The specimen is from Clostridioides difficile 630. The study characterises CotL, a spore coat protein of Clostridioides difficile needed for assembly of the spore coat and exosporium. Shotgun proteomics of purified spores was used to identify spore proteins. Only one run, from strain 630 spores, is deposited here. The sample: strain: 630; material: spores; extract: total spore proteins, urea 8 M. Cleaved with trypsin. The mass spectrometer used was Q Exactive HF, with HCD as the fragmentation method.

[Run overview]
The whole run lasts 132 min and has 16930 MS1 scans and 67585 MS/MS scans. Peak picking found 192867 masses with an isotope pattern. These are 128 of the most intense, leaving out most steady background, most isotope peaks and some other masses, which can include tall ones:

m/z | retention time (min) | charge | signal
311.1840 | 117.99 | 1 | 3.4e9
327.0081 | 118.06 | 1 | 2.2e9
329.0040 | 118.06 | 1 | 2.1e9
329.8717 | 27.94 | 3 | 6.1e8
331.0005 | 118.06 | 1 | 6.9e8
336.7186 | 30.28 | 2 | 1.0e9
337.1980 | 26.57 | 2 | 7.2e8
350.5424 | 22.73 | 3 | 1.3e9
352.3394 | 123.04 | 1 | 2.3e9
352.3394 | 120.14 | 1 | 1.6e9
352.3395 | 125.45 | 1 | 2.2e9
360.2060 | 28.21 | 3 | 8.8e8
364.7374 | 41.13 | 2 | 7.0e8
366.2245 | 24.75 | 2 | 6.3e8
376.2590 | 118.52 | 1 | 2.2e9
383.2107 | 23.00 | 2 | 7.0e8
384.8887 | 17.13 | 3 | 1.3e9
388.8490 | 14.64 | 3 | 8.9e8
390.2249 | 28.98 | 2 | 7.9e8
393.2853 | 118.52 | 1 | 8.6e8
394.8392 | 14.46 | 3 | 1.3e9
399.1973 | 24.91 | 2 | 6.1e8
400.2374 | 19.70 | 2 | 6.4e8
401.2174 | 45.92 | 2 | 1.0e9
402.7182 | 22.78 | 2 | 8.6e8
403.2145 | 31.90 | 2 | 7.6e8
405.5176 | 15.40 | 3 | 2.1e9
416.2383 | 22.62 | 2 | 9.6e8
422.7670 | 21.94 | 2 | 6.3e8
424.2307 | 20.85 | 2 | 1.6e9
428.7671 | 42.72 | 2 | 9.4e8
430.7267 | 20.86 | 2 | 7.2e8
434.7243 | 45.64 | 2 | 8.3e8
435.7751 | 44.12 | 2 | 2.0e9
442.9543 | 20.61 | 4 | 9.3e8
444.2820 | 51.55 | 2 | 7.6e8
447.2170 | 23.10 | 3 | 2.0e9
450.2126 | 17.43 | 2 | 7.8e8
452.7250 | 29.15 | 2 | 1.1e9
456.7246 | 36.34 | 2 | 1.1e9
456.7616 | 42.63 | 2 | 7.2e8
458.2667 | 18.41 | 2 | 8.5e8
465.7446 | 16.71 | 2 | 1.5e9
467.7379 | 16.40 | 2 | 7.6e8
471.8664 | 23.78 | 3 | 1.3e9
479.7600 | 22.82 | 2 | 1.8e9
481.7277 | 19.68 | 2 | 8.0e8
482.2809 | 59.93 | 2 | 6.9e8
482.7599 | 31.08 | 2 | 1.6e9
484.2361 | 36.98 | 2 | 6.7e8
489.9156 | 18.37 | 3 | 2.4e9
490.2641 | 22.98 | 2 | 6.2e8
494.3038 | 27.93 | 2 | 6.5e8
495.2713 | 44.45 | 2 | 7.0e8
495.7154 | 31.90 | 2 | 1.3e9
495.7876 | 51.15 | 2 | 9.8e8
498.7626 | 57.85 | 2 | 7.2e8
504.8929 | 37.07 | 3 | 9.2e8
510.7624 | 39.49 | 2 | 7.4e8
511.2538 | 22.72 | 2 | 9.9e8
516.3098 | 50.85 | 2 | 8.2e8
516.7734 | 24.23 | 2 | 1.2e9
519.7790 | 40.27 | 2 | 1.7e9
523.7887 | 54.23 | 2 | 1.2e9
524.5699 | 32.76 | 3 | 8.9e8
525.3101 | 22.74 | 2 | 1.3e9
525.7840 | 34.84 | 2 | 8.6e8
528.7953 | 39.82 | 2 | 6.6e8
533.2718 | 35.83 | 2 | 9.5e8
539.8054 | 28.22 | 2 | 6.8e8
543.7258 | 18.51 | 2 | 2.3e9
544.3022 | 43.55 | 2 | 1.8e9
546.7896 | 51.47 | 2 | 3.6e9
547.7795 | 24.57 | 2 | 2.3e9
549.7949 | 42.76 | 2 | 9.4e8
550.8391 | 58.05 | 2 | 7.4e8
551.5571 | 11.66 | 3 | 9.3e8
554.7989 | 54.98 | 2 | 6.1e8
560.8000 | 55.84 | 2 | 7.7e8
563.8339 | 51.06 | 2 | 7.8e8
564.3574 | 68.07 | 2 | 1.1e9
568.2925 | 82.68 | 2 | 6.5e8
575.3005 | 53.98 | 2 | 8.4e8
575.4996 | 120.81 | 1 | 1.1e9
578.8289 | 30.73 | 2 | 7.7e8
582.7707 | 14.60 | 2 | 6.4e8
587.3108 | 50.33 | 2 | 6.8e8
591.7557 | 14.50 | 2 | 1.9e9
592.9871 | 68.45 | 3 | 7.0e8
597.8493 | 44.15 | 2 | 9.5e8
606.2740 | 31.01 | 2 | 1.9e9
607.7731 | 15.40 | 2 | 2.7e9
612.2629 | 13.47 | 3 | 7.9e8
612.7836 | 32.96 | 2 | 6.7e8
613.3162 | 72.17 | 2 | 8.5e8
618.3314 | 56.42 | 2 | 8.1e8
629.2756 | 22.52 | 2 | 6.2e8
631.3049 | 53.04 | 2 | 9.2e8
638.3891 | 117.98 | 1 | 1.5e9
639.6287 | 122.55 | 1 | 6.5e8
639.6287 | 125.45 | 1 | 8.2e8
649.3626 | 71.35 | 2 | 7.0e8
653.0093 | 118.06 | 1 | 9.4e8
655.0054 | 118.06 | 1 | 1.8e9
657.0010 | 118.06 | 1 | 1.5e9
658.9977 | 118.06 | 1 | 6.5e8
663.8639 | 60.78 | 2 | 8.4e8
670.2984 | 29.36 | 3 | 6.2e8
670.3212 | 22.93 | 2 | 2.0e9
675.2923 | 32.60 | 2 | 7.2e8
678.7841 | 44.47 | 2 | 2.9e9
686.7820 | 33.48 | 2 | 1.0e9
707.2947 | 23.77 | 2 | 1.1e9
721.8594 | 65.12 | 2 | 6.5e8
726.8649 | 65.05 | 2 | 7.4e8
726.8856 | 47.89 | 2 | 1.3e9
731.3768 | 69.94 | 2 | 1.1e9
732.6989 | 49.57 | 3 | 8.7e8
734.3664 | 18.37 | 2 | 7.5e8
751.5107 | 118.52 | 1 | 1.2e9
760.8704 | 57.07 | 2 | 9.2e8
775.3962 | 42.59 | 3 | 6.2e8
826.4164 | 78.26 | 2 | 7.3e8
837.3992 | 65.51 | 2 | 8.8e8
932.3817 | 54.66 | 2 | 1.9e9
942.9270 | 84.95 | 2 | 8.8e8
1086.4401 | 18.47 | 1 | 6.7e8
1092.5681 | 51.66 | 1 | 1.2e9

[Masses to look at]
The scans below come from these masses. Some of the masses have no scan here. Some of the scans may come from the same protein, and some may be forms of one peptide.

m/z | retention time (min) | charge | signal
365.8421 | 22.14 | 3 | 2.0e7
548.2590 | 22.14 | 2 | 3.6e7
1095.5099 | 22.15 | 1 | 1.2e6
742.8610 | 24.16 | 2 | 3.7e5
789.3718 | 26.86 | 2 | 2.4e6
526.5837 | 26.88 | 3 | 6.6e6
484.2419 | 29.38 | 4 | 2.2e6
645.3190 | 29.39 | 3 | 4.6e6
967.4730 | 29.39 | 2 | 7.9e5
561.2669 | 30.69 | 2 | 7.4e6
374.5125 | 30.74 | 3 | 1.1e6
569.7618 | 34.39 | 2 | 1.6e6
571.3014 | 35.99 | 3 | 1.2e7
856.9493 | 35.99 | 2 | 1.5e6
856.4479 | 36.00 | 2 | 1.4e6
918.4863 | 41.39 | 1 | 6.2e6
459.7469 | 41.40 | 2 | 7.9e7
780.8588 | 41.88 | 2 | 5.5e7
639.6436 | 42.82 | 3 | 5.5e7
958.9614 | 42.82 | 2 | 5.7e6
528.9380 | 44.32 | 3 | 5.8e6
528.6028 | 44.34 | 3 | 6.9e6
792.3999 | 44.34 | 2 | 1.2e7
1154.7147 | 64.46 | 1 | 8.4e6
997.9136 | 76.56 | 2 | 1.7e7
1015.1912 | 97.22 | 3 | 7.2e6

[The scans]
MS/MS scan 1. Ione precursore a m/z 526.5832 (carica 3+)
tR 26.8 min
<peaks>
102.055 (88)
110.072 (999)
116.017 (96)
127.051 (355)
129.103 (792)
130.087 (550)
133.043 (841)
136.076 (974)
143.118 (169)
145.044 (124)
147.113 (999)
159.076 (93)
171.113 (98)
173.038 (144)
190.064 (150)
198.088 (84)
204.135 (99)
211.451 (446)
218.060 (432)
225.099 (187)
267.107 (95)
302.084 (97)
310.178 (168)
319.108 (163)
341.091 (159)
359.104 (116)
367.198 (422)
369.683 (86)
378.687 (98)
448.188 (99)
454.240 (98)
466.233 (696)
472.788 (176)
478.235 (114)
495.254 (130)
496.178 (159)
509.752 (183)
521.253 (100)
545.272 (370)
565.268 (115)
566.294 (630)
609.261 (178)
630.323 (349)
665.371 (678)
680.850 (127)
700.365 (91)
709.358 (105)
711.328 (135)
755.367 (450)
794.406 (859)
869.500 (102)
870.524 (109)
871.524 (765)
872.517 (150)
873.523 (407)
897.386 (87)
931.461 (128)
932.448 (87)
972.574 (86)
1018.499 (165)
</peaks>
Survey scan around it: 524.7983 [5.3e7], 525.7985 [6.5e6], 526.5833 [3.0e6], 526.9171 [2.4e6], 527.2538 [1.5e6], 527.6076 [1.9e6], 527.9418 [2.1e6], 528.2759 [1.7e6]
ID: C[Carbamidomethyl]GTGLASHEVAQGYK (firm, 99%)
Source protein: Isoleucine--tRNA ligase (ileS, Q182V2)
Ion assignments: imm E = 102.055; imm H = 110.072; y1-H2O = 129.103; y1-NH3 = 130.087; a1 = 133.043; imm Y = 136.076; internal GL-CO = 143.118; y1 = 147.113; internal GT = 159.076; internal GL = 171.113; a2 = 190.064; b2 = 218.060; internal SH = 225.099; internal HE = 267.107; y2 = 310.178; b3 = 319.108; y3 = 367.198; b9-H2O(2+) = 448.188; y8(2+) = 466.233; y4-NH3 = 478.235; y4 = 495.254; y9(2+) = 509.752; y10(2+) = 545.272; y5 = 566.294; y12(2+) = 630.323; y6 = 665.371; y13(2+) = 680.850; y14(2+) = 709.358; y7 = 794.406; y8 = 931.461; y9 = 1018.499

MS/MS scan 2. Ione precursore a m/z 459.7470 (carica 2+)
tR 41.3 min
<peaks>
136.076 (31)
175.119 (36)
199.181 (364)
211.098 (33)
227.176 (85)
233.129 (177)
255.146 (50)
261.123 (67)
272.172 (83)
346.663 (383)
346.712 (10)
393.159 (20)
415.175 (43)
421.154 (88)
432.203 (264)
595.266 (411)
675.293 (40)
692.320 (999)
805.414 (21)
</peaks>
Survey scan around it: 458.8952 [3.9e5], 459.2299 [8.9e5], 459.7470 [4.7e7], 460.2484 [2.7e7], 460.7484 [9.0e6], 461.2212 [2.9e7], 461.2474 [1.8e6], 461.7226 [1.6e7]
ID: ILPYC[Carbamidomethyl]PR (firm, 99%)
Source protein: Isoleucine--tRNA ligase (ileS, Q182V2)
Ion assignments: imm Y = 136.076; y1 = 175.119; a2 = 199.181; b2 = 227.176; internal PY-CO = 233.129; y2-NH3 = 255.146; internal PY = 261.123; y2 = 272.172; y5(2+) = 346.663; y3-NH3 = 415.175; internal PYC[Carbamidomethyl] = 421.154; y3 = 432.203; y4 = 595.266; y5-NH3 = 675.293; y5 = 692.320

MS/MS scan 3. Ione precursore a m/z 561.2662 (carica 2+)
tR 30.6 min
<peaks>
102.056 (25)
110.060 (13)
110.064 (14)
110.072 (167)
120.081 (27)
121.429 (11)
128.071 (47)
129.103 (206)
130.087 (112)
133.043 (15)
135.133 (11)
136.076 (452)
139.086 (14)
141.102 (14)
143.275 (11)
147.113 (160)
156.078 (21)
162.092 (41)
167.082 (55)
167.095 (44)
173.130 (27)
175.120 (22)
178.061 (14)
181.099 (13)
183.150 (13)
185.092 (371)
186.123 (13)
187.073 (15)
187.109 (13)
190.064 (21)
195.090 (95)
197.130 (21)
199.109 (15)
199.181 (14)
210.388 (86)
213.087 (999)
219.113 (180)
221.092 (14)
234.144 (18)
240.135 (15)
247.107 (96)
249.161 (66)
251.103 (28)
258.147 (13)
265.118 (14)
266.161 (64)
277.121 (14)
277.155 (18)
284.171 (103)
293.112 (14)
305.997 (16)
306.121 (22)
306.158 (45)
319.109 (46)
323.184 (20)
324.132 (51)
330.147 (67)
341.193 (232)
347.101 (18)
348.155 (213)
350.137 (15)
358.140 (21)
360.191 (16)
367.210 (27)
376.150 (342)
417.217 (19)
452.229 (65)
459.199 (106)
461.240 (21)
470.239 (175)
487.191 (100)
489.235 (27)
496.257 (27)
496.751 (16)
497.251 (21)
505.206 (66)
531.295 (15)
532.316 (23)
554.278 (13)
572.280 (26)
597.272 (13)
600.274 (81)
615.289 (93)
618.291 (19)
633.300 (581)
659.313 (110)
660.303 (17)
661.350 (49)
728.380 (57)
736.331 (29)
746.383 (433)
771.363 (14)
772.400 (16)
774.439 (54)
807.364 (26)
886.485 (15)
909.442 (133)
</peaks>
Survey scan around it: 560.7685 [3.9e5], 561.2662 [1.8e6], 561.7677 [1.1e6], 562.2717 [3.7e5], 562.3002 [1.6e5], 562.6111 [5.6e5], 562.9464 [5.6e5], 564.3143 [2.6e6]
ID: [Delta:H(2)C(2)]-EGYIYEGHK (good, 85%); or another sequence or form (speculative, 15%)
Source protein: Isoleucine--tRNA ligase (ileS, Q182V2)
Ion assignments: imm E = 102.056; imm H = 110.072; a1 = 128.071; y1-H2O = 129.103; y1-NH3 = 130.087; imm Y = 136.076; y1 = 147.113; a2 = 185.092; internal EG = 187.073; b2 = 213.087; internal GY = 221.092; internal YI-CO = 249.161; internal YE-CO = 265.118; y2-H2O = 266.161; internal YI = 277.155; y2 = 284.171; internal YE = 293.112; internal EGH-H2O = 306.121; y3-H2O = 323.184; internal EGH = 324.132; y3 = 341.193; a3 = 348.155; internal YEG = 350.137; b3-H2O = 358.140; b3 = 376.150; y4-H2O = 452.229; a4 = 461.240; y4 = 470.239; internal YEGH = 487.191; b4 = 489.235; y5-H2O = 615.289; y5 = 633.300; y6-H2O = 728.380; y6 = 746.383; y7 = 909.442

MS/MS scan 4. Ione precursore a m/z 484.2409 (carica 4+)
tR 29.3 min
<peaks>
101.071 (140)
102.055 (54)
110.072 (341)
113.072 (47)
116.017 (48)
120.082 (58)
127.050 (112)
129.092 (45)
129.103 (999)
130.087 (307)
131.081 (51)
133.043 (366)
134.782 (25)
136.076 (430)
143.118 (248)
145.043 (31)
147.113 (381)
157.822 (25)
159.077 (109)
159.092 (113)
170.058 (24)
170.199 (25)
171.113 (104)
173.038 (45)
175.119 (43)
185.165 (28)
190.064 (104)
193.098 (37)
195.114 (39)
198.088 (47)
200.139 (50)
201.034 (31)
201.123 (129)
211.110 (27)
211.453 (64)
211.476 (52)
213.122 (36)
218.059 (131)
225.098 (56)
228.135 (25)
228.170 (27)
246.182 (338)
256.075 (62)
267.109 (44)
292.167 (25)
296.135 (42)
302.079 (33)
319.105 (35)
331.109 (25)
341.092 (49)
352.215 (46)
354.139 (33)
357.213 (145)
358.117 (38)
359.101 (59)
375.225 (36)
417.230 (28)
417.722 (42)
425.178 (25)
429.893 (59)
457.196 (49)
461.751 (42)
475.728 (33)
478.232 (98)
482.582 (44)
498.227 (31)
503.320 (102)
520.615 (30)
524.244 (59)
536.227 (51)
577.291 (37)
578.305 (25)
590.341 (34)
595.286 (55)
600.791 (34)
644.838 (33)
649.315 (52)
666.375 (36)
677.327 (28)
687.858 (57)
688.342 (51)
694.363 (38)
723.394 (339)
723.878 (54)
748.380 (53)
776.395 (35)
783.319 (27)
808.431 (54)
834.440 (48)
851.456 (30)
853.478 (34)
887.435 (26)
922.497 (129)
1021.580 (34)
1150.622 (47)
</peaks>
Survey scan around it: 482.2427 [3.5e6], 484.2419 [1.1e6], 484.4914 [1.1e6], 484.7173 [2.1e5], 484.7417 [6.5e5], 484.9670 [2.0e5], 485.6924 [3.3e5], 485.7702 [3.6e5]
Compared with scan 1, this peptide measures about 356.21 Da heavier. Shared peaks include scan 1's b2, b3 and y1. Shifted by that mass: that scan's y2 to 666.375 (y5 here), y3 to 723.394 (y6 here), y4 to 851.456 (y7 here), y5 to 922.497 (y8 here), y6 to 1021.580 (y9 here).
ID: C[Carbamidomethyl]GTGLASHEVAQGYKEVK (firm, 99%)
Source protein: Isoleucine--tRNA ligase (ileS, Q182V2)
Ion assignments: imm Q = 101.071; imm E = 102.055; imm H = 110.072; y1-H2O = 129.103; y1-NH3 = 130.087; internal GT-CO = 131.081; a1 = 133.043; imm Y = 136.076; internal GL-CO = 143.118; y1 = 147.113; internal GT = 159.077; internal GL = 171.113; a2 = 190.064; b2 = 218.059; internal SH = 225.098; y2-H2O = 228.170; y2 = 246.182; internal HE = 267.109; internal YK = 292.167; internal ASH = 296.135; b3 = 319.105; internal SHE = 354.139; y3-H2O = 357.213; b4-H2O = 358.117; y3 = 375.225; y7-H2O(2+) = 417.230; y7-NH3(2+) = 417.722; internal ASHE = 425.178; y11(3+) = 429.893; b9(2+) = 457.196; y8(2+) = 461.751; internal GYKE = 478.232; y13(3+) = 482.582; y4 = 503.320; y5 = 666.375; y12(2+) = 687.858; y6 = 723.394; y15(2+) = 808.431; y7-NH3 = 834.440; y7 = 851.456; y8 = 922.497; y9 = 1021.580; y10 = 1150.622

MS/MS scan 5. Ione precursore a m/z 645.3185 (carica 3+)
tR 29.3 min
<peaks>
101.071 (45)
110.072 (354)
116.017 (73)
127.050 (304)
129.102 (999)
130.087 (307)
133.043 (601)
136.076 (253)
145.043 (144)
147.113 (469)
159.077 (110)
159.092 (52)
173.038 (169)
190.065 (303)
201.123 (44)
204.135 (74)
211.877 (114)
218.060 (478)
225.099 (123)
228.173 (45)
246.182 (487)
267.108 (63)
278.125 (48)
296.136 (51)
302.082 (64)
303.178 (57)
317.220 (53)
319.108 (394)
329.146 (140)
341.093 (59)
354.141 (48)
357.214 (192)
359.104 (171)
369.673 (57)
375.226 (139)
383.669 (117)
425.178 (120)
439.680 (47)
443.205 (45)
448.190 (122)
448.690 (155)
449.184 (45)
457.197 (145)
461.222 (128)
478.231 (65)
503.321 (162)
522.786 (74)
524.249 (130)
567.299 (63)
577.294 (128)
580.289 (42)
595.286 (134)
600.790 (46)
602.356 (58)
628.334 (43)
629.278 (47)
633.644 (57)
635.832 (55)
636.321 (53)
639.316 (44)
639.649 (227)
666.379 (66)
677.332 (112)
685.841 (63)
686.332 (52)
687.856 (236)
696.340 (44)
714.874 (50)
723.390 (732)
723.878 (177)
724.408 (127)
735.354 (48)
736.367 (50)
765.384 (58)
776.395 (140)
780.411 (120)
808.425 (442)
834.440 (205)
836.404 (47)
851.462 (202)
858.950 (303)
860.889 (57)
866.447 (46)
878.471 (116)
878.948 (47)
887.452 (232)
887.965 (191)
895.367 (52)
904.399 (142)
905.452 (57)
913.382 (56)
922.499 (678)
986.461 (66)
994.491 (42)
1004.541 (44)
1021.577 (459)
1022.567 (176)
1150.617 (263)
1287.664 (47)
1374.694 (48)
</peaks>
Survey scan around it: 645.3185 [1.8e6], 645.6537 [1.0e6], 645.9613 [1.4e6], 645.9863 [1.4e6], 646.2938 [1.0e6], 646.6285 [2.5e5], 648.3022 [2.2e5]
The same neutral mass as scan 4, at another charge and at about the same time. Shared peaks include that scan's y4, y5, y7, y8, y9, y10, y12(2+) and y15(2+).
ID: C[Carbamidomethyl]GTGLASHEVAQGYKEVK (firm, 99%)
Source protein: Isoleucine--tRNA ligase (ileS, Q182V2)
Ion assignments: imm Q = 101.071; imm H = 110.072; y1-H2O = 129.102; y1-NH3 = 130.087; a1 = 133.043; imm Y = 136.076; y1 = 147.113; internal GT = 159.077; a2 = 190.065; b2 = 218.060; internal SH = 225.099; y2-H2O = 228.173; y2 = 246.182; internal HE = 267.108; internal ASH-H2O = 278.125; internal ASH = 296.136; b3 = 319.108; internal SHE = 354.141; y3-H2O = 357.214; y3 = 375.226; b8-H2O(2+) = 383.669; internal ASHE = 425.178; b9-H2O(2+) = 448.190; b9(2+) = 457.197; internal GYKE = 478.231; y4 = 503.321; y10-NH3(2+) = 567.299; b7-H2O = 629.278; y11-NH3(2+) = 635.832; precursor-H2O(3+) = 639.316; precursor-NH3(3+) = 639.649; y5 = 666.379; y12(2+) = 687.856; y15(2+) = 808.425; y7-NH3 = 834.440; y7 = 851.462; y16(2+) = 858.950; y17-NH3(2+) = 878.948; y17(2+) = 887.452; b9-H2O = 895.367; b9 = 913.382; y8 = 922.499; y9-NH3 = 1004.541; y9 = 1021.577; y10 = 1150.617; y11 = 1287.664; y12 = 1374.694

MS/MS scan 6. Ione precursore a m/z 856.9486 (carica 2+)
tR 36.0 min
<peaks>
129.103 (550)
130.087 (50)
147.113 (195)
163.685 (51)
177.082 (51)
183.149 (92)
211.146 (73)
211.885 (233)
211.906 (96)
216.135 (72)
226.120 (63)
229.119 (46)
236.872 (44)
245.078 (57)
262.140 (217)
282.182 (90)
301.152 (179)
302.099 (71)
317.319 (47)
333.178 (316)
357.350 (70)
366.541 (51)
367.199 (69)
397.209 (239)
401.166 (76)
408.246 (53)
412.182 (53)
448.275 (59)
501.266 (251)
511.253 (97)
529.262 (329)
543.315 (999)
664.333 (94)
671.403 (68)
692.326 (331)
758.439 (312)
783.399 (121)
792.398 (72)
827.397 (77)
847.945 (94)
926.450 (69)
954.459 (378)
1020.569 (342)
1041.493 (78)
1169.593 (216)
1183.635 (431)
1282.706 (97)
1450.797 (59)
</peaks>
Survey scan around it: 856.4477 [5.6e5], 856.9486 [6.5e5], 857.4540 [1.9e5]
ID: KGDEVYYVSKPLADK picked at isotope +1 (firm, 99%)
Source protein: Isoleucine--tRNA ligase (ileS, Q182V2)
Ion assignments: y1-H2O = 129.103; y1-NH3 = 130.087; y1 = 147.113; internal PL-CO = 183.149; internal PL = 211.146; internal SK = 216.135; internal EV = 229.119; internal DE = 245.078; y2 = 262.140; internal PLA = 282.182; b3 = 301.152; internal GDE = 302.099; y3 = 333.178; internal PLAD = 397.209; internal GDEV = 401.166; b4-H2O = 412.182; a5 = 501.266; b5-H2O = 511.253; b5 = 529.262; y5 = 543.315; a6 = 664.333; y6 = 671.403; b6 = 692.326; y7 = 758.439; b14(2+) = 783.399; y14(2+) = 792.398; precursor-NH3(2+) = 847.945; b8 = 954.459; y9 = 1020.569; b9 = 1041.493; b10 = 1169.593; y10 = 1183.635; y11 = 1282.706

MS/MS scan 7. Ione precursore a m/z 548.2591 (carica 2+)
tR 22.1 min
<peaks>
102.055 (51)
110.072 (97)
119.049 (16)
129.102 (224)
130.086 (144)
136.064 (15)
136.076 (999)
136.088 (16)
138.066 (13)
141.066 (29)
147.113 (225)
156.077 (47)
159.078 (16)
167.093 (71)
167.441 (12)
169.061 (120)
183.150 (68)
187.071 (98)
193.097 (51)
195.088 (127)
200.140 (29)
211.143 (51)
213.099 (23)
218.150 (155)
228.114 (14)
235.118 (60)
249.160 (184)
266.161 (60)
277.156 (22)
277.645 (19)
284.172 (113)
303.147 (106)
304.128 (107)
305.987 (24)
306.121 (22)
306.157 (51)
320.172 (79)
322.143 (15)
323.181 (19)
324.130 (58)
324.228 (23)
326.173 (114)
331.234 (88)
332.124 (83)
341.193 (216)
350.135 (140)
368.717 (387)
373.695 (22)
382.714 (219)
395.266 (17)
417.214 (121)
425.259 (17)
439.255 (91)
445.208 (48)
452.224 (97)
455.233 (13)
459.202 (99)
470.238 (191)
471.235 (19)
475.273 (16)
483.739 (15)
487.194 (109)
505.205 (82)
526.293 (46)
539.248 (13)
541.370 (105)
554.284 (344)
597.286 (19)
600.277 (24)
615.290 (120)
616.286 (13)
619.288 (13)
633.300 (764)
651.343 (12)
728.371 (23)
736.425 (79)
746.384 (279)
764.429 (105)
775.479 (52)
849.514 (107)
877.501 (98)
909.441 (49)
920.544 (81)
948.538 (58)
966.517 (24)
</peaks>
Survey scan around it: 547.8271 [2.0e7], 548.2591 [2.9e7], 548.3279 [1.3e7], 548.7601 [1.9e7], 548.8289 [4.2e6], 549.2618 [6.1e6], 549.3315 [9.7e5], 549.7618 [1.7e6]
Compared with scan 3, this peptide measures about 26.01 Da lighter. Shared peaks include scan 3's y1, y2, y3, y4, y5, y6 and y7. Moved by the same mass: that scan's b2 to 187.071, b3 to 350.135.
ID: EGYIYEGHK (firm, 99%)
Source protein: Isoleucine--tRNA ligase (ileS, Q182V2)
Ion assignments: a1 = 102.055; imm H = 110.072; y1-H2O = 129.102; y1-NH3 = 130.086; imm Y = 136.076; y1 = 147.113; a2 = 159.078; internal GH-CO = 167.093; b2-H2O = 169.061; b2 = 187.071; internal GH = 195.088; internal YI-CO = 249.160; y2-H2O = 266.161; internal YI = 277.156; y2 = 284.172; internal EGH-H2O = 306.121; a3 = 322.143; y3-H2O = 323.181; internal EGH = 324.130; b3-H2O = 332.124; y3 = 341.193; b3 = 350.135; y6(2+) = 373.695; b4-H2O = 445.208; y4-H2O = 452.224; y4 = 470.238; y8(2+) = 483.739; internal YEGH = 487.194; y5-H2O = 615.290; y5 = 633.300; y6-H2O = 728.371; y6 = 746.384; y7 = 909.441
Likely interfering peptide: YRPHPLLAK (2+), giving y2 = 218.150; b2 = 320.172; y3 = 331.234; y5 = 541.370; b4 = 554.284; y7 = 775.479; b7 = 877.501; b8 = 948.538

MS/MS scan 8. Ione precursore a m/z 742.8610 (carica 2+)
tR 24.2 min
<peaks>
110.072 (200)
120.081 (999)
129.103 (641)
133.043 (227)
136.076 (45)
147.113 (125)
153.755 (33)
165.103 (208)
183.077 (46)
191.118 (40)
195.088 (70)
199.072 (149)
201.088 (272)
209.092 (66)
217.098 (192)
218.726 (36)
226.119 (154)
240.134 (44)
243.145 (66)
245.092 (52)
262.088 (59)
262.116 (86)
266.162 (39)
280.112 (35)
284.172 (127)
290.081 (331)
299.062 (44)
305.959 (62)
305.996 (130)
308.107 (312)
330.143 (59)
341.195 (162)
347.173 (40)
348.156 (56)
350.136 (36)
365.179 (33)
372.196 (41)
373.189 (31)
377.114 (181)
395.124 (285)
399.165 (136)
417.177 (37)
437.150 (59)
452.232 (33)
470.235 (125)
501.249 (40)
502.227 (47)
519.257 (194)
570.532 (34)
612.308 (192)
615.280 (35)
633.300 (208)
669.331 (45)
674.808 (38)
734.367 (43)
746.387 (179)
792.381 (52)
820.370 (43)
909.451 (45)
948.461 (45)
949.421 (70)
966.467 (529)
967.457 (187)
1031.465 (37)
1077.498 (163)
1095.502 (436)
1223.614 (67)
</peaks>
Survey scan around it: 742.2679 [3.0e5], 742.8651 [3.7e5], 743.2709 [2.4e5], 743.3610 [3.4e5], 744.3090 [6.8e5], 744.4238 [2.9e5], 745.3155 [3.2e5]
Relative to scan 7, the neutral mass is about 389.20 Da heavier. The peaks in common include that scan's y1, y2, y3, y4, y5, y6 and y7.
ID: FNKEGYIYEGHK (firm, 99%)
Source protein: Isoleucine--tRNA ligase (ileS, Q182V2)
Ion assignments: imm H = 110.072; imm F = 120.081; y1-H2O = 129.103; imm Y = 136.076; y1 = 147.113; internal GH = 195.088; internal NK = 243.145; b2-NH3 = 245.092; b2 = 262.116; y2-H2O = 266.162; y2 = 284.172; y3 = 341.195; internal EGY = 350.136; y6-NH3(2+) = 365.179; b3-NH3 = 373.189; y4-H2O = 452.232; y4 = 470.235; b4-H2O = 501.249; b4-NH3 = 502.227; b4 = 519.257; y10(2+) = 612.308; y5-H2O = 615.280; y5 = 633.300; y11(2+) = 669.331; y6 = 746.387; y7 = 909.451; y8-H2O = 948.461; y8 = 966.467; y9-H2O = 1077.498; y9 = 1095.502; y10 = 1223.614

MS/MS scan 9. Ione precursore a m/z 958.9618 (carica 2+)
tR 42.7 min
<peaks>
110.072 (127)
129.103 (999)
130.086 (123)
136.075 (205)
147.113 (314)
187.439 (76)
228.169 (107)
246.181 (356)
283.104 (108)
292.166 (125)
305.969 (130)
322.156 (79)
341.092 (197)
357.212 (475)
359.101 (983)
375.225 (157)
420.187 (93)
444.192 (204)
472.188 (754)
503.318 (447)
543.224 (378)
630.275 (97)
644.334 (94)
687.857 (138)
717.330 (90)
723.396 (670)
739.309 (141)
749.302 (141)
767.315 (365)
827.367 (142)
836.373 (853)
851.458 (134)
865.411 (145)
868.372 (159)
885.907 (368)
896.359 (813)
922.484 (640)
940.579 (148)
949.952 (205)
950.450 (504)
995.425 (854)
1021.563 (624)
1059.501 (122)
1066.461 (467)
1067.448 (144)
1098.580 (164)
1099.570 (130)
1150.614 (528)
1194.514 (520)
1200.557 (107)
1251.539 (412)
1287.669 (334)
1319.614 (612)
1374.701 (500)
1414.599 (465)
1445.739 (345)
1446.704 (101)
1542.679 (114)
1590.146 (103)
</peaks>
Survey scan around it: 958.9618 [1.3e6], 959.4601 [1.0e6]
Against scan 5, the neutral mass is about 17.02 Da lighter. Shared peaks include that scan's y4, y7, y8, y9, y10, y11, y12 and y12(2+). Shifted by that mass: scan 5's b9 to 896.359.
ID: C[Pyro-carbamidomethyl]GTGLASHEVAQGYKEVK (fair, 70%); or another sequence or form (speculative, 30%)
Source protein: Isoleucine--tRNA ligase (ileS, Q182V2), if the peptide is right
Ion assignments: imm H = 110.072; y1-H2O = 129.103; y1-NH3 = 130.086; imm Y = 136.075; y1 = 147.113; y2-H2O = 228.169; y2 = 246.181; internal YK = 292.166; b4-H2O = 341.092; y3-H2O = 357.212; b4 = 359.101; y3 = 375.225; internal AQGY = 420.187; a5 = 444.192; b5 = 472.188; y4 = 503.318; b6 = 543.224; y11(2+) = 644.334; y12(2+) = 687.857; y6 = 723.396; b8-H2O = 749.302; b8 = 767.315; b16-H2O(2+) = 827.367; b16(2+) = 836.373; y7 = 851.458; b17(2+) = 885.907; b9 = 896.359; y8 = 922.484; precursor-H2O(2+) = 949.952; precursor-NH3(2+) = 950.450; b10 = 995.425; y9 = 1021.563; b11 = 1066.461; y10 = 1150.614; b12 = 1194.514; b13 = 1251.539; y11 = 1287.669; y12 = 1374.701; b14 = 1414.599; y13 = 1445.739; b15 = 1542.679

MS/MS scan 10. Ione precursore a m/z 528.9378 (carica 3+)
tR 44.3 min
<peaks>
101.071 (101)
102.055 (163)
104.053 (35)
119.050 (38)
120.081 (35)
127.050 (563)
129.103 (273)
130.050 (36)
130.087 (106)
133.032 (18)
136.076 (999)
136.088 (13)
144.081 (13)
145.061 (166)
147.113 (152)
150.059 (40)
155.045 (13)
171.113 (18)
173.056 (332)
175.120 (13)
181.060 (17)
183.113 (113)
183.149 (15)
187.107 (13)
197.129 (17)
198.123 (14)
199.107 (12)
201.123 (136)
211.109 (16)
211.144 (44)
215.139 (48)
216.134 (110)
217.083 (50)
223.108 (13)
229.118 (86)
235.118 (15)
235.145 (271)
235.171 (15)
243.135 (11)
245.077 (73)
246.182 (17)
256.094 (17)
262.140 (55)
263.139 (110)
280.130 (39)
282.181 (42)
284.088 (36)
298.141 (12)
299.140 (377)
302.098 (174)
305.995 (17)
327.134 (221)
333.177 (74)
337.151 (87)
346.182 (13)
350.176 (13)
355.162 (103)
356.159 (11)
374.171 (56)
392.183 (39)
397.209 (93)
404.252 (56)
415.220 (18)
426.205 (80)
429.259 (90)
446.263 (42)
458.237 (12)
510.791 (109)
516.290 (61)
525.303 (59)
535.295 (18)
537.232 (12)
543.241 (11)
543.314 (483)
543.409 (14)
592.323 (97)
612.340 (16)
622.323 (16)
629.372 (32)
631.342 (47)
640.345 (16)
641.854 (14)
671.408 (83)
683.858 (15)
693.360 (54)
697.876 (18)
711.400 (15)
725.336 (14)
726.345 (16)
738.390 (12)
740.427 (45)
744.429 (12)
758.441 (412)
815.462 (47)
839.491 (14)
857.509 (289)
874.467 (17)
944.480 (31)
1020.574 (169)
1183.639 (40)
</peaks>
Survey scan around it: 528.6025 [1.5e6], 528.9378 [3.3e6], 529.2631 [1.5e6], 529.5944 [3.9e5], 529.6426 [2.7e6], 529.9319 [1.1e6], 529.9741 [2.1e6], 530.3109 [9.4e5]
ID: GDEVYYVSKPLADK picked at isotope +1 (firm, 99%)
Source protein: Isoleucine--tRNA ligase (ileS, Q182V2)
Ion assignments: imm E = 102.055; y1-H2O = 129.103; y1-NH3 = 130.087; imm Y = 136.076; a2 = 145.061; y1 = 147.113; b2-H2O = 155.045; b2 = 173.056; internal PL-CO = 183.149; internal VS = 187.107; internal SK-H2O = 198.123; internal EV-CO = 201.123; internal EV-H2O = 211.109; internal PL = 211.144; internal SK = 216.134; internal DE-CO = 217.083; internal EV = 229.118; internal VY-CO = 235.145; internal DE = 245.077; y2 = 262.140; internal VY = 263.139; internal PLA = 282.181; b3-H2O = 284.088; internal YY-CO = 299.140; b3 = 302.098; internal YY = 327.134; y3 = 333.177; internal EVY-H2O = 374.171; internal EVY = 392.183; internal PLAD = 397.209; internal VYY = 426.205; y8(2+) = 429.259; y4 = 446.263; y9(2+) = 510.791; y5-H2O = 525.303; y5 = 543.314; y10(2+) = 592.323; y11(2+) = 641.854; y6 = 671.408; y7-H2O = 740.427; y7 = 758.441; y8 = 857.509; y9 = 1020.574; y10 = 1183.639

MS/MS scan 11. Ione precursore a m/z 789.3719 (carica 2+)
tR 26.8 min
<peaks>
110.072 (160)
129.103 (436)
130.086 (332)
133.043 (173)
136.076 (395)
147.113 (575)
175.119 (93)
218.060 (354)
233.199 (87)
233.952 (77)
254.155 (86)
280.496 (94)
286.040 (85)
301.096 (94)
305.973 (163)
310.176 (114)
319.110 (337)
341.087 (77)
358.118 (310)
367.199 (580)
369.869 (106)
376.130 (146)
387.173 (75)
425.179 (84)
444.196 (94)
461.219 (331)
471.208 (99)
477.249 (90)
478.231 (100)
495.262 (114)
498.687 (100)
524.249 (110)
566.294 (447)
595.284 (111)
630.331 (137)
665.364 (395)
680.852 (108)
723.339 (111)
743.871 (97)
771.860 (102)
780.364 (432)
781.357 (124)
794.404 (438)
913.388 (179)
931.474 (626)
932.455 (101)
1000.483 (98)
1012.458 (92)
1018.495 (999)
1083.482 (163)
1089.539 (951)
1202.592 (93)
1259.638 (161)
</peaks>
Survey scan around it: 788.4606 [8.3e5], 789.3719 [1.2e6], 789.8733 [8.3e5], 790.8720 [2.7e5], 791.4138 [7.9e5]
The same neutral mass as scan 1, in a different charge state and at about the same time. Shared peaks include scan 1's y4, y5, y6, y7, y8, y9, y12(2+) and y13(2+).
ID: C[Carbamidomethyl]GTGLASHEVAQGYK (firm, 99%)
Source protein: Isoleucine--tRNA ligase (ileS, Q182V2)
Ion assignments: imm H = 110.072; y1-H2O = 129.103; y1-NH3 = 130.086; a1 = 133.043; imm Y = 136.076; y1 = 147.113; b2 = 218.060; b3-H2O = 301.096; y2 = 310.176; b3 = 319.110; b4-H2O = 358.118; y3 = 367.199; b4 = 376.130; internal ASHE = 425.179; b5-H2O = 471.208; y4-H2O = 477.249; y4-NH3 = 478.231; y4 = 495.262; y5 = 566.294; y12(2+) = 630.331; y6 = 665.364; y13(2+) = 680.852; precursor-H2O(2+) = 780.364; y7 = 794.404; b9 = 913.388; y8 = 931.474; y9-H2O = 1000.483; b10 = 1012.458; y9 = 1018.495; b11 = 1083.482; y10 = 1089.539; y12 = 1259.638

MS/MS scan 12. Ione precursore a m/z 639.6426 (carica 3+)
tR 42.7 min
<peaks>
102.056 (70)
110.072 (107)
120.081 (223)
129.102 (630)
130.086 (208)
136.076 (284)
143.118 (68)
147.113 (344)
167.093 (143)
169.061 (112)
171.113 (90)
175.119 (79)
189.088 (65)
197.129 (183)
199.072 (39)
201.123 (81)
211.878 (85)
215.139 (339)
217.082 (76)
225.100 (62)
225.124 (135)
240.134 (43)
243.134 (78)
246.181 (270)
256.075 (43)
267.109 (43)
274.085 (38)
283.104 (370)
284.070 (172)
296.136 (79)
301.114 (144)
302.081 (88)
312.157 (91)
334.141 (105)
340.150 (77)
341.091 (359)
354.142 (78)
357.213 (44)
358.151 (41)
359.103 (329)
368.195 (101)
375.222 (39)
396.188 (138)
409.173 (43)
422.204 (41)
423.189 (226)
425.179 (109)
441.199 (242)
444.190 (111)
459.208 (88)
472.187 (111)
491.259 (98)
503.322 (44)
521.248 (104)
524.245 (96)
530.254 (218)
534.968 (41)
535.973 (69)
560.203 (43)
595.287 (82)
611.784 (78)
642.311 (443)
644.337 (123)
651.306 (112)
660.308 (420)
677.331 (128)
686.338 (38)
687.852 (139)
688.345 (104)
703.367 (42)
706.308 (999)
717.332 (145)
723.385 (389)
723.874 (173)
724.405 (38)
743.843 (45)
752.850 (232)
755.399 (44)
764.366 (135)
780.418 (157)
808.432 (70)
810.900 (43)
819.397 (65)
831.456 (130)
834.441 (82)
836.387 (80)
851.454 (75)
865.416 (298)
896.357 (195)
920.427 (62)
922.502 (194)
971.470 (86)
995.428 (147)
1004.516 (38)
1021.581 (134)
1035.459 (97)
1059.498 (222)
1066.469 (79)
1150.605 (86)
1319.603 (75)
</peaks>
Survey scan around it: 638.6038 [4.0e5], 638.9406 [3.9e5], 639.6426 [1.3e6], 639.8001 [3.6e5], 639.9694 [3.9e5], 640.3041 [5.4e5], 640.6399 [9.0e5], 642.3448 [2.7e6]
Against scan 5, this peptide measures about 17.03 Da lighter. Shared peaks include that scan's y3, y4, y7, y8, y9, y10, y12(2+) and y15(2+). Moved by the same mass: that scan's b3 to 302.081, b9 to 896.357.
ID: C[Pyro-carbamidomethyl]GTGLASHEVAQGYKEVK (fair, 70%); or another sequence or form (speculative, 30%)
Source protein: Isoleucine--tRNA ligase (ileS, Q182V2), if the peptide is right
Ion assignments: imm E = 102.056; imm H = 110.072; y1-H2O = 129.102; y1-NH3 = 130.086; imm Y = 136.076; y1 = 147.113; y2 = 246.181; a3 = 274.085; b3-H2O = 284.070; internal ASH = 296.136; b3 = 302.081; b4-H2O = 341.091; internal SHE = 354.142; y3-H2O = 357.213; b4 = 359.103; y3 = 375.222; internal ASHE = 425.179; a5 = 444.190; b5 = 472.187; y4 = 503.322; y11(2+) = 644.337; y12(2+) = 687.852; y13(2+) = 723.385; y15(2+) = 808.432; y7-NH3 = 834.441; b16(2+) = 836.387; y7 = 851.454; b9 = 896.357; y8 = 922.502; b10 = 995.428; y9 = 1021.581; b11 = 1066.469; y10 = 1150.605

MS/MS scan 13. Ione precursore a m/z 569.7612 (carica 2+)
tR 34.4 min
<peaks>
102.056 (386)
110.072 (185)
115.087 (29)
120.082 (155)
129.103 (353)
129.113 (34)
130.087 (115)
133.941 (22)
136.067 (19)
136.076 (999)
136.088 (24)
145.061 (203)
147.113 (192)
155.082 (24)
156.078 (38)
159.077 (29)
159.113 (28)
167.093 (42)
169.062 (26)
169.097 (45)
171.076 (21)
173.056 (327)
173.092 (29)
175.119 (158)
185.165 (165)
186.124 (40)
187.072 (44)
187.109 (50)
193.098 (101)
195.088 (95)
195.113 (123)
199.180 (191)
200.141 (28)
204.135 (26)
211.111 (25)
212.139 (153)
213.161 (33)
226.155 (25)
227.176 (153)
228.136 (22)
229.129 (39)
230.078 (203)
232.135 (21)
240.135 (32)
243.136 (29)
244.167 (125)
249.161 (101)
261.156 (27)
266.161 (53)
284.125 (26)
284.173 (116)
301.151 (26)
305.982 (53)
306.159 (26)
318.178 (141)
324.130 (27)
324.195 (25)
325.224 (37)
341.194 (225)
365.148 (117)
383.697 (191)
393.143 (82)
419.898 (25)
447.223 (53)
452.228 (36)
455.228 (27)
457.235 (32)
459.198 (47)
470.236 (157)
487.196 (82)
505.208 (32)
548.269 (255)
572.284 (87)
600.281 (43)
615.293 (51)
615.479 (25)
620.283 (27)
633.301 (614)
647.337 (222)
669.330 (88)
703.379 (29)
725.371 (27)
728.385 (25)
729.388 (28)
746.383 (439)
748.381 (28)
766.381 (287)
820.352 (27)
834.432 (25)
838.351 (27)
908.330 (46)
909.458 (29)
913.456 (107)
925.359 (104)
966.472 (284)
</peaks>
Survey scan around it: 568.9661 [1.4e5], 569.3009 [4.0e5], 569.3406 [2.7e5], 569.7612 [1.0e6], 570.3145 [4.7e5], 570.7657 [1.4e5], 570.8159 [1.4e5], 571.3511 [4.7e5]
Against scan 7, this peptide measures about 43.00 Da heavier. Recurring here: that scan's y1, y2, y3, y4, y5, y6 and y7. Shifted by that mass: scan 7's b2 to 230.078, b3 to 393.143.
ID: [Carbamyl]-EGYIYEGHK (good, 90%)
Source protein: Isoleucine--tRNA ligase (ileS, Q182V2)
Ion assignments: imm E = 102.056; imm H = 110.072; y1-H2O = 129.103; y1-NH3 = 130.087; imm Y = 136.076; a1 = 145.061; y1 = 147.113; internal EG-CO = 159.077; internal GH-CO = 167.093; internal EG-H2O = 169.062; b1 = 173.056; internal EG = 187.072; internal GH = 195.088; b2 = 230.078; y2-H2O = 266.161; y2 = 284.173; internal EGH = 324.130; y3 = 341.194; a3 = 365.148; b3 = 393.143; y4-H2O = 452.228; y7(2+) = 455.228; y4 = 470.236; internal YEGH = 487.196; y5-H2O = 615.293; y5 = 633.301; y6 = 746.383; y7 = 909.458; y8 = 966.472

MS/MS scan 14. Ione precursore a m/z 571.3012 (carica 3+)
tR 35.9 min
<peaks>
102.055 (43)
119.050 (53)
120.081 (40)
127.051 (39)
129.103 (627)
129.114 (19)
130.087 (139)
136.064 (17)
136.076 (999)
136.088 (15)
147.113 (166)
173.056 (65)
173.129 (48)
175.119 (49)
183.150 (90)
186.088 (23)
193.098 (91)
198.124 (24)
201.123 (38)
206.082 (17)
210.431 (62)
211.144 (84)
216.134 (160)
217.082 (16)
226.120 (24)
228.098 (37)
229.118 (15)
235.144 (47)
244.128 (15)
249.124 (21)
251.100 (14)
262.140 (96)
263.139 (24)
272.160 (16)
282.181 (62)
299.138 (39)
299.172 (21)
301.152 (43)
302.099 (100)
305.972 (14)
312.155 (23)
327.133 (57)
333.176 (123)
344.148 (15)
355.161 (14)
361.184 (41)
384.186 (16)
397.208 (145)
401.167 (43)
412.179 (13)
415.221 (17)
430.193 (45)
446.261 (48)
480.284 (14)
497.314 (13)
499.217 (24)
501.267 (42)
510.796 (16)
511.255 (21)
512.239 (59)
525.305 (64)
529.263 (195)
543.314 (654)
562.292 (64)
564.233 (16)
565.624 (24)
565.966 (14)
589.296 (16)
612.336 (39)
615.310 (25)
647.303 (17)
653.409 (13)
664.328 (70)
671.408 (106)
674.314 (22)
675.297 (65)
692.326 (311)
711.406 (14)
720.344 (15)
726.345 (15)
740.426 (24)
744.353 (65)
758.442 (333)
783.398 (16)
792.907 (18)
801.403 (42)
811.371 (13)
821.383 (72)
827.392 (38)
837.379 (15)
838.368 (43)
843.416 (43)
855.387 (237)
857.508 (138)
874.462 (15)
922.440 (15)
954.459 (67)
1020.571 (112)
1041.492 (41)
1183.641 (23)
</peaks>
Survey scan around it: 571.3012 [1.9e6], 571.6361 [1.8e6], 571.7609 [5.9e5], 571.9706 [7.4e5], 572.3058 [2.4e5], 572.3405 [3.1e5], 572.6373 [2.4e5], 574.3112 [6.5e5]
ID: KGDEVYYVSKPLADK (firm, 99%)
Source protein: Isoleucine--tRNA ligase (ileS, Q182V2)
Ion assignments: imm E = 102.055; y1-H2O = 129.103; y1-NH3 = 130.087; imm Y = 136.076; y1 = 147.113; internal GD = 173.056; internal PL-CO = 183.150; internal SK-H2O = 198.124; internal EV-CO = 201.123; internal PL = 211.144; internal SK = 216.134; internal EV = 229.118; internal VY-CO = 235.144; y2-H2O = 244.128; y2 = 262.140; internal VY = 263.139; y5(2+) = 272.160; internal PLA = 282.181; internal YY-CO = 299.138; b3 = 301.152; internal GDE = 302.099; internal YY = 327.133; y3 = 333.176; internal DEV = 344.148; internal PLAD = 397.208; internal GDEV = 401.167; b4-H2O = 412.179; b4 = 430.193; y4 = 446.261; a5 = 501.267; y9(2+) = 510.796; b5-H2O = 511.255; b5-NH3 = 512.239; y5-H2O = 525.305; b5 = 529.263; y5 = 543.314; precursor-NH3(3+) = 565.624; a6 = 664.328; y6 = 671.408; b6-H2O = 674.314; b6-NH3 = 675.297; b6 = 692.326; y7-H2O = 740.426; y7 = 758.442; b14(2+) = 783.398; a7 = 827.392; b7-H2O = 837.379; b7-NH3 = 838.368; b7 = 855.387; y8 = 857.508; b8 = 954.459; y9 = 1020.571; b9 = 1041.492; y10 = 1183.641

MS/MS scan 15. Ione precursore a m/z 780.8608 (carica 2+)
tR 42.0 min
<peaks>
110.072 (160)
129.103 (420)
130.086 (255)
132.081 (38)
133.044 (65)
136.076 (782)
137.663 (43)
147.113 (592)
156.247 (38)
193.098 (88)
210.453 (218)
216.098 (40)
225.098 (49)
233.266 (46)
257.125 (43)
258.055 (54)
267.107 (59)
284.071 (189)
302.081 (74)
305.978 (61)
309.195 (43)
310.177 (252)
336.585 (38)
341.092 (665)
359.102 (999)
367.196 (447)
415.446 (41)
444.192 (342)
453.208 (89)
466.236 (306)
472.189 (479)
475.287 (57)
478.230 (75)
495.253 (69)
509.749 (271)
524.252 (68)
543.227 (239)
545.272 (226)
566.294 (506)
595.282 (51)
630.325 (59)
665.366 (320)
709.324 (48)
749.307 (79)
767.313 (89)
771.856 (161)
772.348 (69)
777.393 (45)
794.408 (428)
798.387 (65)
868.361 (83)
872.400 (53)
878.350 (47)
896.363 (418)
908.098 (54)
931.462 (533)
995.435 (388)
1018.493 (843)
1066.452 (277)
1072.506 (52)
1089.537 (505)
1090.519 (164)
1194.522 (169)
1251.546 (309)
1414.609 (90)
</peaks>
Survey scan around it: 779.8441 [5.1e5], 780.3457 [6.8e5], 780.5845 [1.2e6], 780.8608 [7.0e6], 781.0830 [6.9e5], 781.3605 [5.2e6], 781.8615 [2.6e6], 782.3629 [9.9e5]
Against scan 1, this peptide measures about 17.02 Da lighter. Recurring here: that scan's y6, y7, y8, y8(2+), y9, y9(2+), y10(2+) and y12(2+). Moved by the same mass: that scan's b3 to 302.081.
ID: C[Pyro-carbamidomethyl]GTGLASHEVAQGYK (fair, 70%); or another sequence or form (speculative, 30%)
Source protein: Isoleucine--tRNA ligase (ileS, Q182V2), if the peptide is right
Ion assignments: imm H = 110.072; y1-H2O = 129.103; y1-NH3 = 130.086; imm Y = 136.076; y1 = 147.113; internal GTG = 216.098; internal SH = 225.098; internal AQG = 257.125; internal HE = 267.107; b3-H2O = 284.071; b3 = 302.081; y2 = 310.177; b4-H2O = 341.092; b4 = 359.102; y3 = 367.196; a5 = 444.192; internal SHEV = 453.208; y8(2+) = 466.236; b5 = 472.189; y4-NH3 = 478.230; y4 = 495.253; y9(2+) = 509.749; b6 = 543.227; y10(2+) = 545.272; y5 = 566.294; y12(2+) = 630.325; y6 = 665.366; b8-H2O = 749.307; b8 = 767.313; precursor-H2O(2+) = 771.856; precursor-NH3(2+) = 772.348; y7-NH3 = 777.393; y7 = 794.408; a9 = 868.361; b9-H2O = 878.350; b9 = 896.363; y8 = 931.462; b10 = 995.435; y9 = 1018.493; b11 = 1066.452; y10-NH3 = 1072.506; y10 = 1089.537; b12 = 1194.522; b13 = 1251.546; b14 = 1414.609

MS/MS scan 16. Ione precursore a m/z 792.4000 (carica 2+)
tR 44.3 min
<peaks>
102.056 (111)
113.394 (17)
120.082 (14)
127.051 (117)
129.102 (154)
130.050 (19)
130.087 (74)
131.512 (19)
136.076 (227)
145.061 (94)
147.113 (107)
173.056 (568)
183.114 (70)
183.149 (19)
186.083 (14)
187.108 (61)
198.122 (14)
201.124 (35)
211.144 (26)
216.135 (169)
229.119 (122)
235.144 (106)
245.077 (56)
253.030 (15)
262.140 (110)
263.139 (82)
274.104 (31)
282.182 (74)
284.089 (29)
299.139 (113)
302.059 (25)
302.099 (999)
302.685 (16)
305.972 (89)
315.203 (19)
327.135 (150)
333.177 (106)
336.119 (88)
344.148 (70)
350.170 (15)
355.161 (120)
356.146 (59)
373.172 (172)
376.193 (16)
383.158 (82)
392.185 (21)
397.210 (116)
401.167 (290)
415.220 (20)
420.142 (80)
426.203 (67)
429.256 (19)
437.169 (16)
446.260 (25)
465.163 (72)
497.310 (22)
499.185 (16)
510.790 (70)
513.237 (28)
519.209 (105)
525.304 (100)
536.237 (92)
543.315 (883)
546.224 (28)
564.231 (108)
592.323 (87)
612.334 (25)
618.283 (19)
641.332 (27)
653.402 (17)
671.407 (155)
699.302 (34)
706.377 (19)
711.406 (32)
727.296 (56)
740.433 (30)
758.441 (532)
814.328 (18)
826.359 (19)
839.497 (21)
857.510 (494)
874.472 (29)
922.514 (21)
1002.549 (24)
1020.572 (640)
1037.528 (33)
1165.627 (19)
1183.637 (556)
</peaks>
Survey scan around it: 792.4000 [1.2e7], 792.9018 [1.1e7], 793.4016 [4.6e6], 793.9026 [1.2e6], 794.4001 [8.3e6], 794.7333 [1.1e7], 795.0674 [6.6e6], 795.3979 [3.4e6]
Relative to scan 14, the neutral mass is about 128.10 Da lighter. Shared peaks include scan 14's y4, y5, y6, y7, y8, y9, y9(2+) and y10. Shifted by that mass: scan 14's b3 to 173.056 (b2 here), b4 to 302.099 (b3 here), b5 to 401.167 (b4 here), b6 to 564.231 (b5 here), b7 to 727.296 (b6 here).
ID: GDEVYYVSKPLADK (firm, 99%)
Source protein: Isoleucine--tRNA ligase (ileS, Q182V2)
Ion assignments: imm E = 102.056; y1-H2O = 129.102; y1-NH3 = 130.087; imm Y = 136.076; a2 = 145.061; y1 = 147.113; b2 = 173.056; internal PL-CO = 183.149; internal VS = 187.108; internal SK-H2O = 198.122; internal EV-CO = 201.124; internal PL = 211.144; internal SK = 216.135; internal EV = 229.119; internal VY-CO = 235.144; internal DE = 245.077; y2 = 262.140; internal VY = 263.139; a3 = 274.104; internal PLA = 282.182; b3-H2O = 284.089; internal YY-CO = 299.139; b3 = 302.099; internal VSK = 315.203; internal YY = 327.135; y3 = 333.177; internal DEV = 344.148; internal YVS = 350.170; a4 = 373.172; b4-H2O = 383.158; internal EVY = 392.185; internal PLAD = 397.210; b4 = 401.167; internal VYY = 426.203; y8(2+) = 429.256; y4 = 446.260; y9(2+) = 510.790; internal YYVS = 513.237; y5-H2O = 525.304; a5 = 536.237; y5 = 543.315; b5-H2O = 546.224; b5 = 564.231; y10(2+) = 592.323; y6-H2O = 653.402; y6 = 671.407; a6 = 699.302; y12(2+) = 706.377; b6 = 727.296; y7-H2O = 740.433; y7 = 758.441; b7 = 826.359; y8-H2O = 839.497; y8 = 857.510; y9 = 1020.572; y10-H2O = 1165.627; y10 = 1183.637

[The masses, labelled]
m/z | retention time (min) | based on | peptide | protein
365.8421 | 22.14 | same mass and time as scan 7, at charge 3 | EGYIYEGHK | ileS
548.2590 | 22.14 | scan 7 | EGYIYEGHK | ileS
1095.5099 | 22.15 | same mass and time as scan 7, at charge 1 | EGYIYEGHK | ileS
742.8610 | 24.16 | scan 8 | FNKEGYIYEGHK | ileS
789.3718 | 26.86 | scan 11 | C[Carbamidomethyl]GTGLASHEVAQGYK | ileS
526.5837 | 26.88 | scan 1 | C[Carbamidomethyl]GTGLASHEVAQGYK | ileS
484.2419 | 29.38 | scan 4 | C[Carbamidomethyl]GTGLASHEVAQGYKEVK | ileS
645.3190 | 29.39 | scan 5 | C[Carbamidomethyl]GTGLASHEVAQGYKEVK | ileS
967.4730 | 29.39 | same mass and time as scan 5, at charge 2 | C[Carbamidomethyl]GTGLASHEVAQGYKEVK | ileS
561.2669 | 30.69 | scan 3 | [Delta:H(2)C(2)]-EGYIYEGHK | ileS
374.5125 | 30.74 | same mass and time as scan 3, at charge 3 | [Delta:H(2)C(2)]-EGYIYEGHK | ileS
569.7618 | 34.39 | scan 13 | [Carbamyl]-EGYIYEGHK | ileS
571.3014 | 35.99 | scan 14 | KGDEVYYVSKPLADK | ileS
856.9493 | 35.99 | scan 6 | KGDEVYYVSKPLADK picked at isotope +1 | ileS
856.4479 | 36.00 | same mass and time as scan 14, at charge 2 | KGDEVYYVSKPLADK | ileS
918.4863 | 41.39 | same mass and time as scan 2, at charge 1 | ILPYC[Carbamidomethyl]PR | ileS
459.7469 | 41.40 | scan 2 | ILPYC[Carbamidomethyl]PR | ileS
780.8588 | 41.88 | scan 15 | C[Pyro-carbamidomethyl]GTGLASHEVAQGYK (uncertain) | ileS, if the peptide is right
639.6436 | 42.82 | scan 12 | C[Pyro-carbamidomethyl]GTGLASHEVAQGYKEVK (uncertain) | ileS, if the peptide is right
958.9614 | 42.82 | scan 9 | C[Pyro-carbamidomethyl]GTGLASHEVAQGYKEVK (uncertain) | ileS, if the peptide is right
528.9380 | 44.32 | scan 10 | GDEVYYVSKPLADK picked at isotope +1 | ileS
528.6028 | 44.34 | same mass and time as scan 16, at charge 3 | GDEVYYVSKPLADK | ileS
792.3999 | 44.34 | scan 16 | GDEVYYVSKPLADK | ileS
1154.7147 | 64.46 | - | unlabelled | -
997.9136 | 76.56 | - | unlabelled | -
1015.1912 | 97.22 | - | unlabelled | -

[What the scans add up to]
- Scans 1, 2, 3, 4, 5, 6, 7, 8, 10, 11, 13, 14 and 16: 7 peptides of Isoleucine--tRNA ligase (ileS, Q182V2). These scans cover residues 167-203 and 249-263 of its 1035 residues. Scans 9, 12 and 15 may belong here too.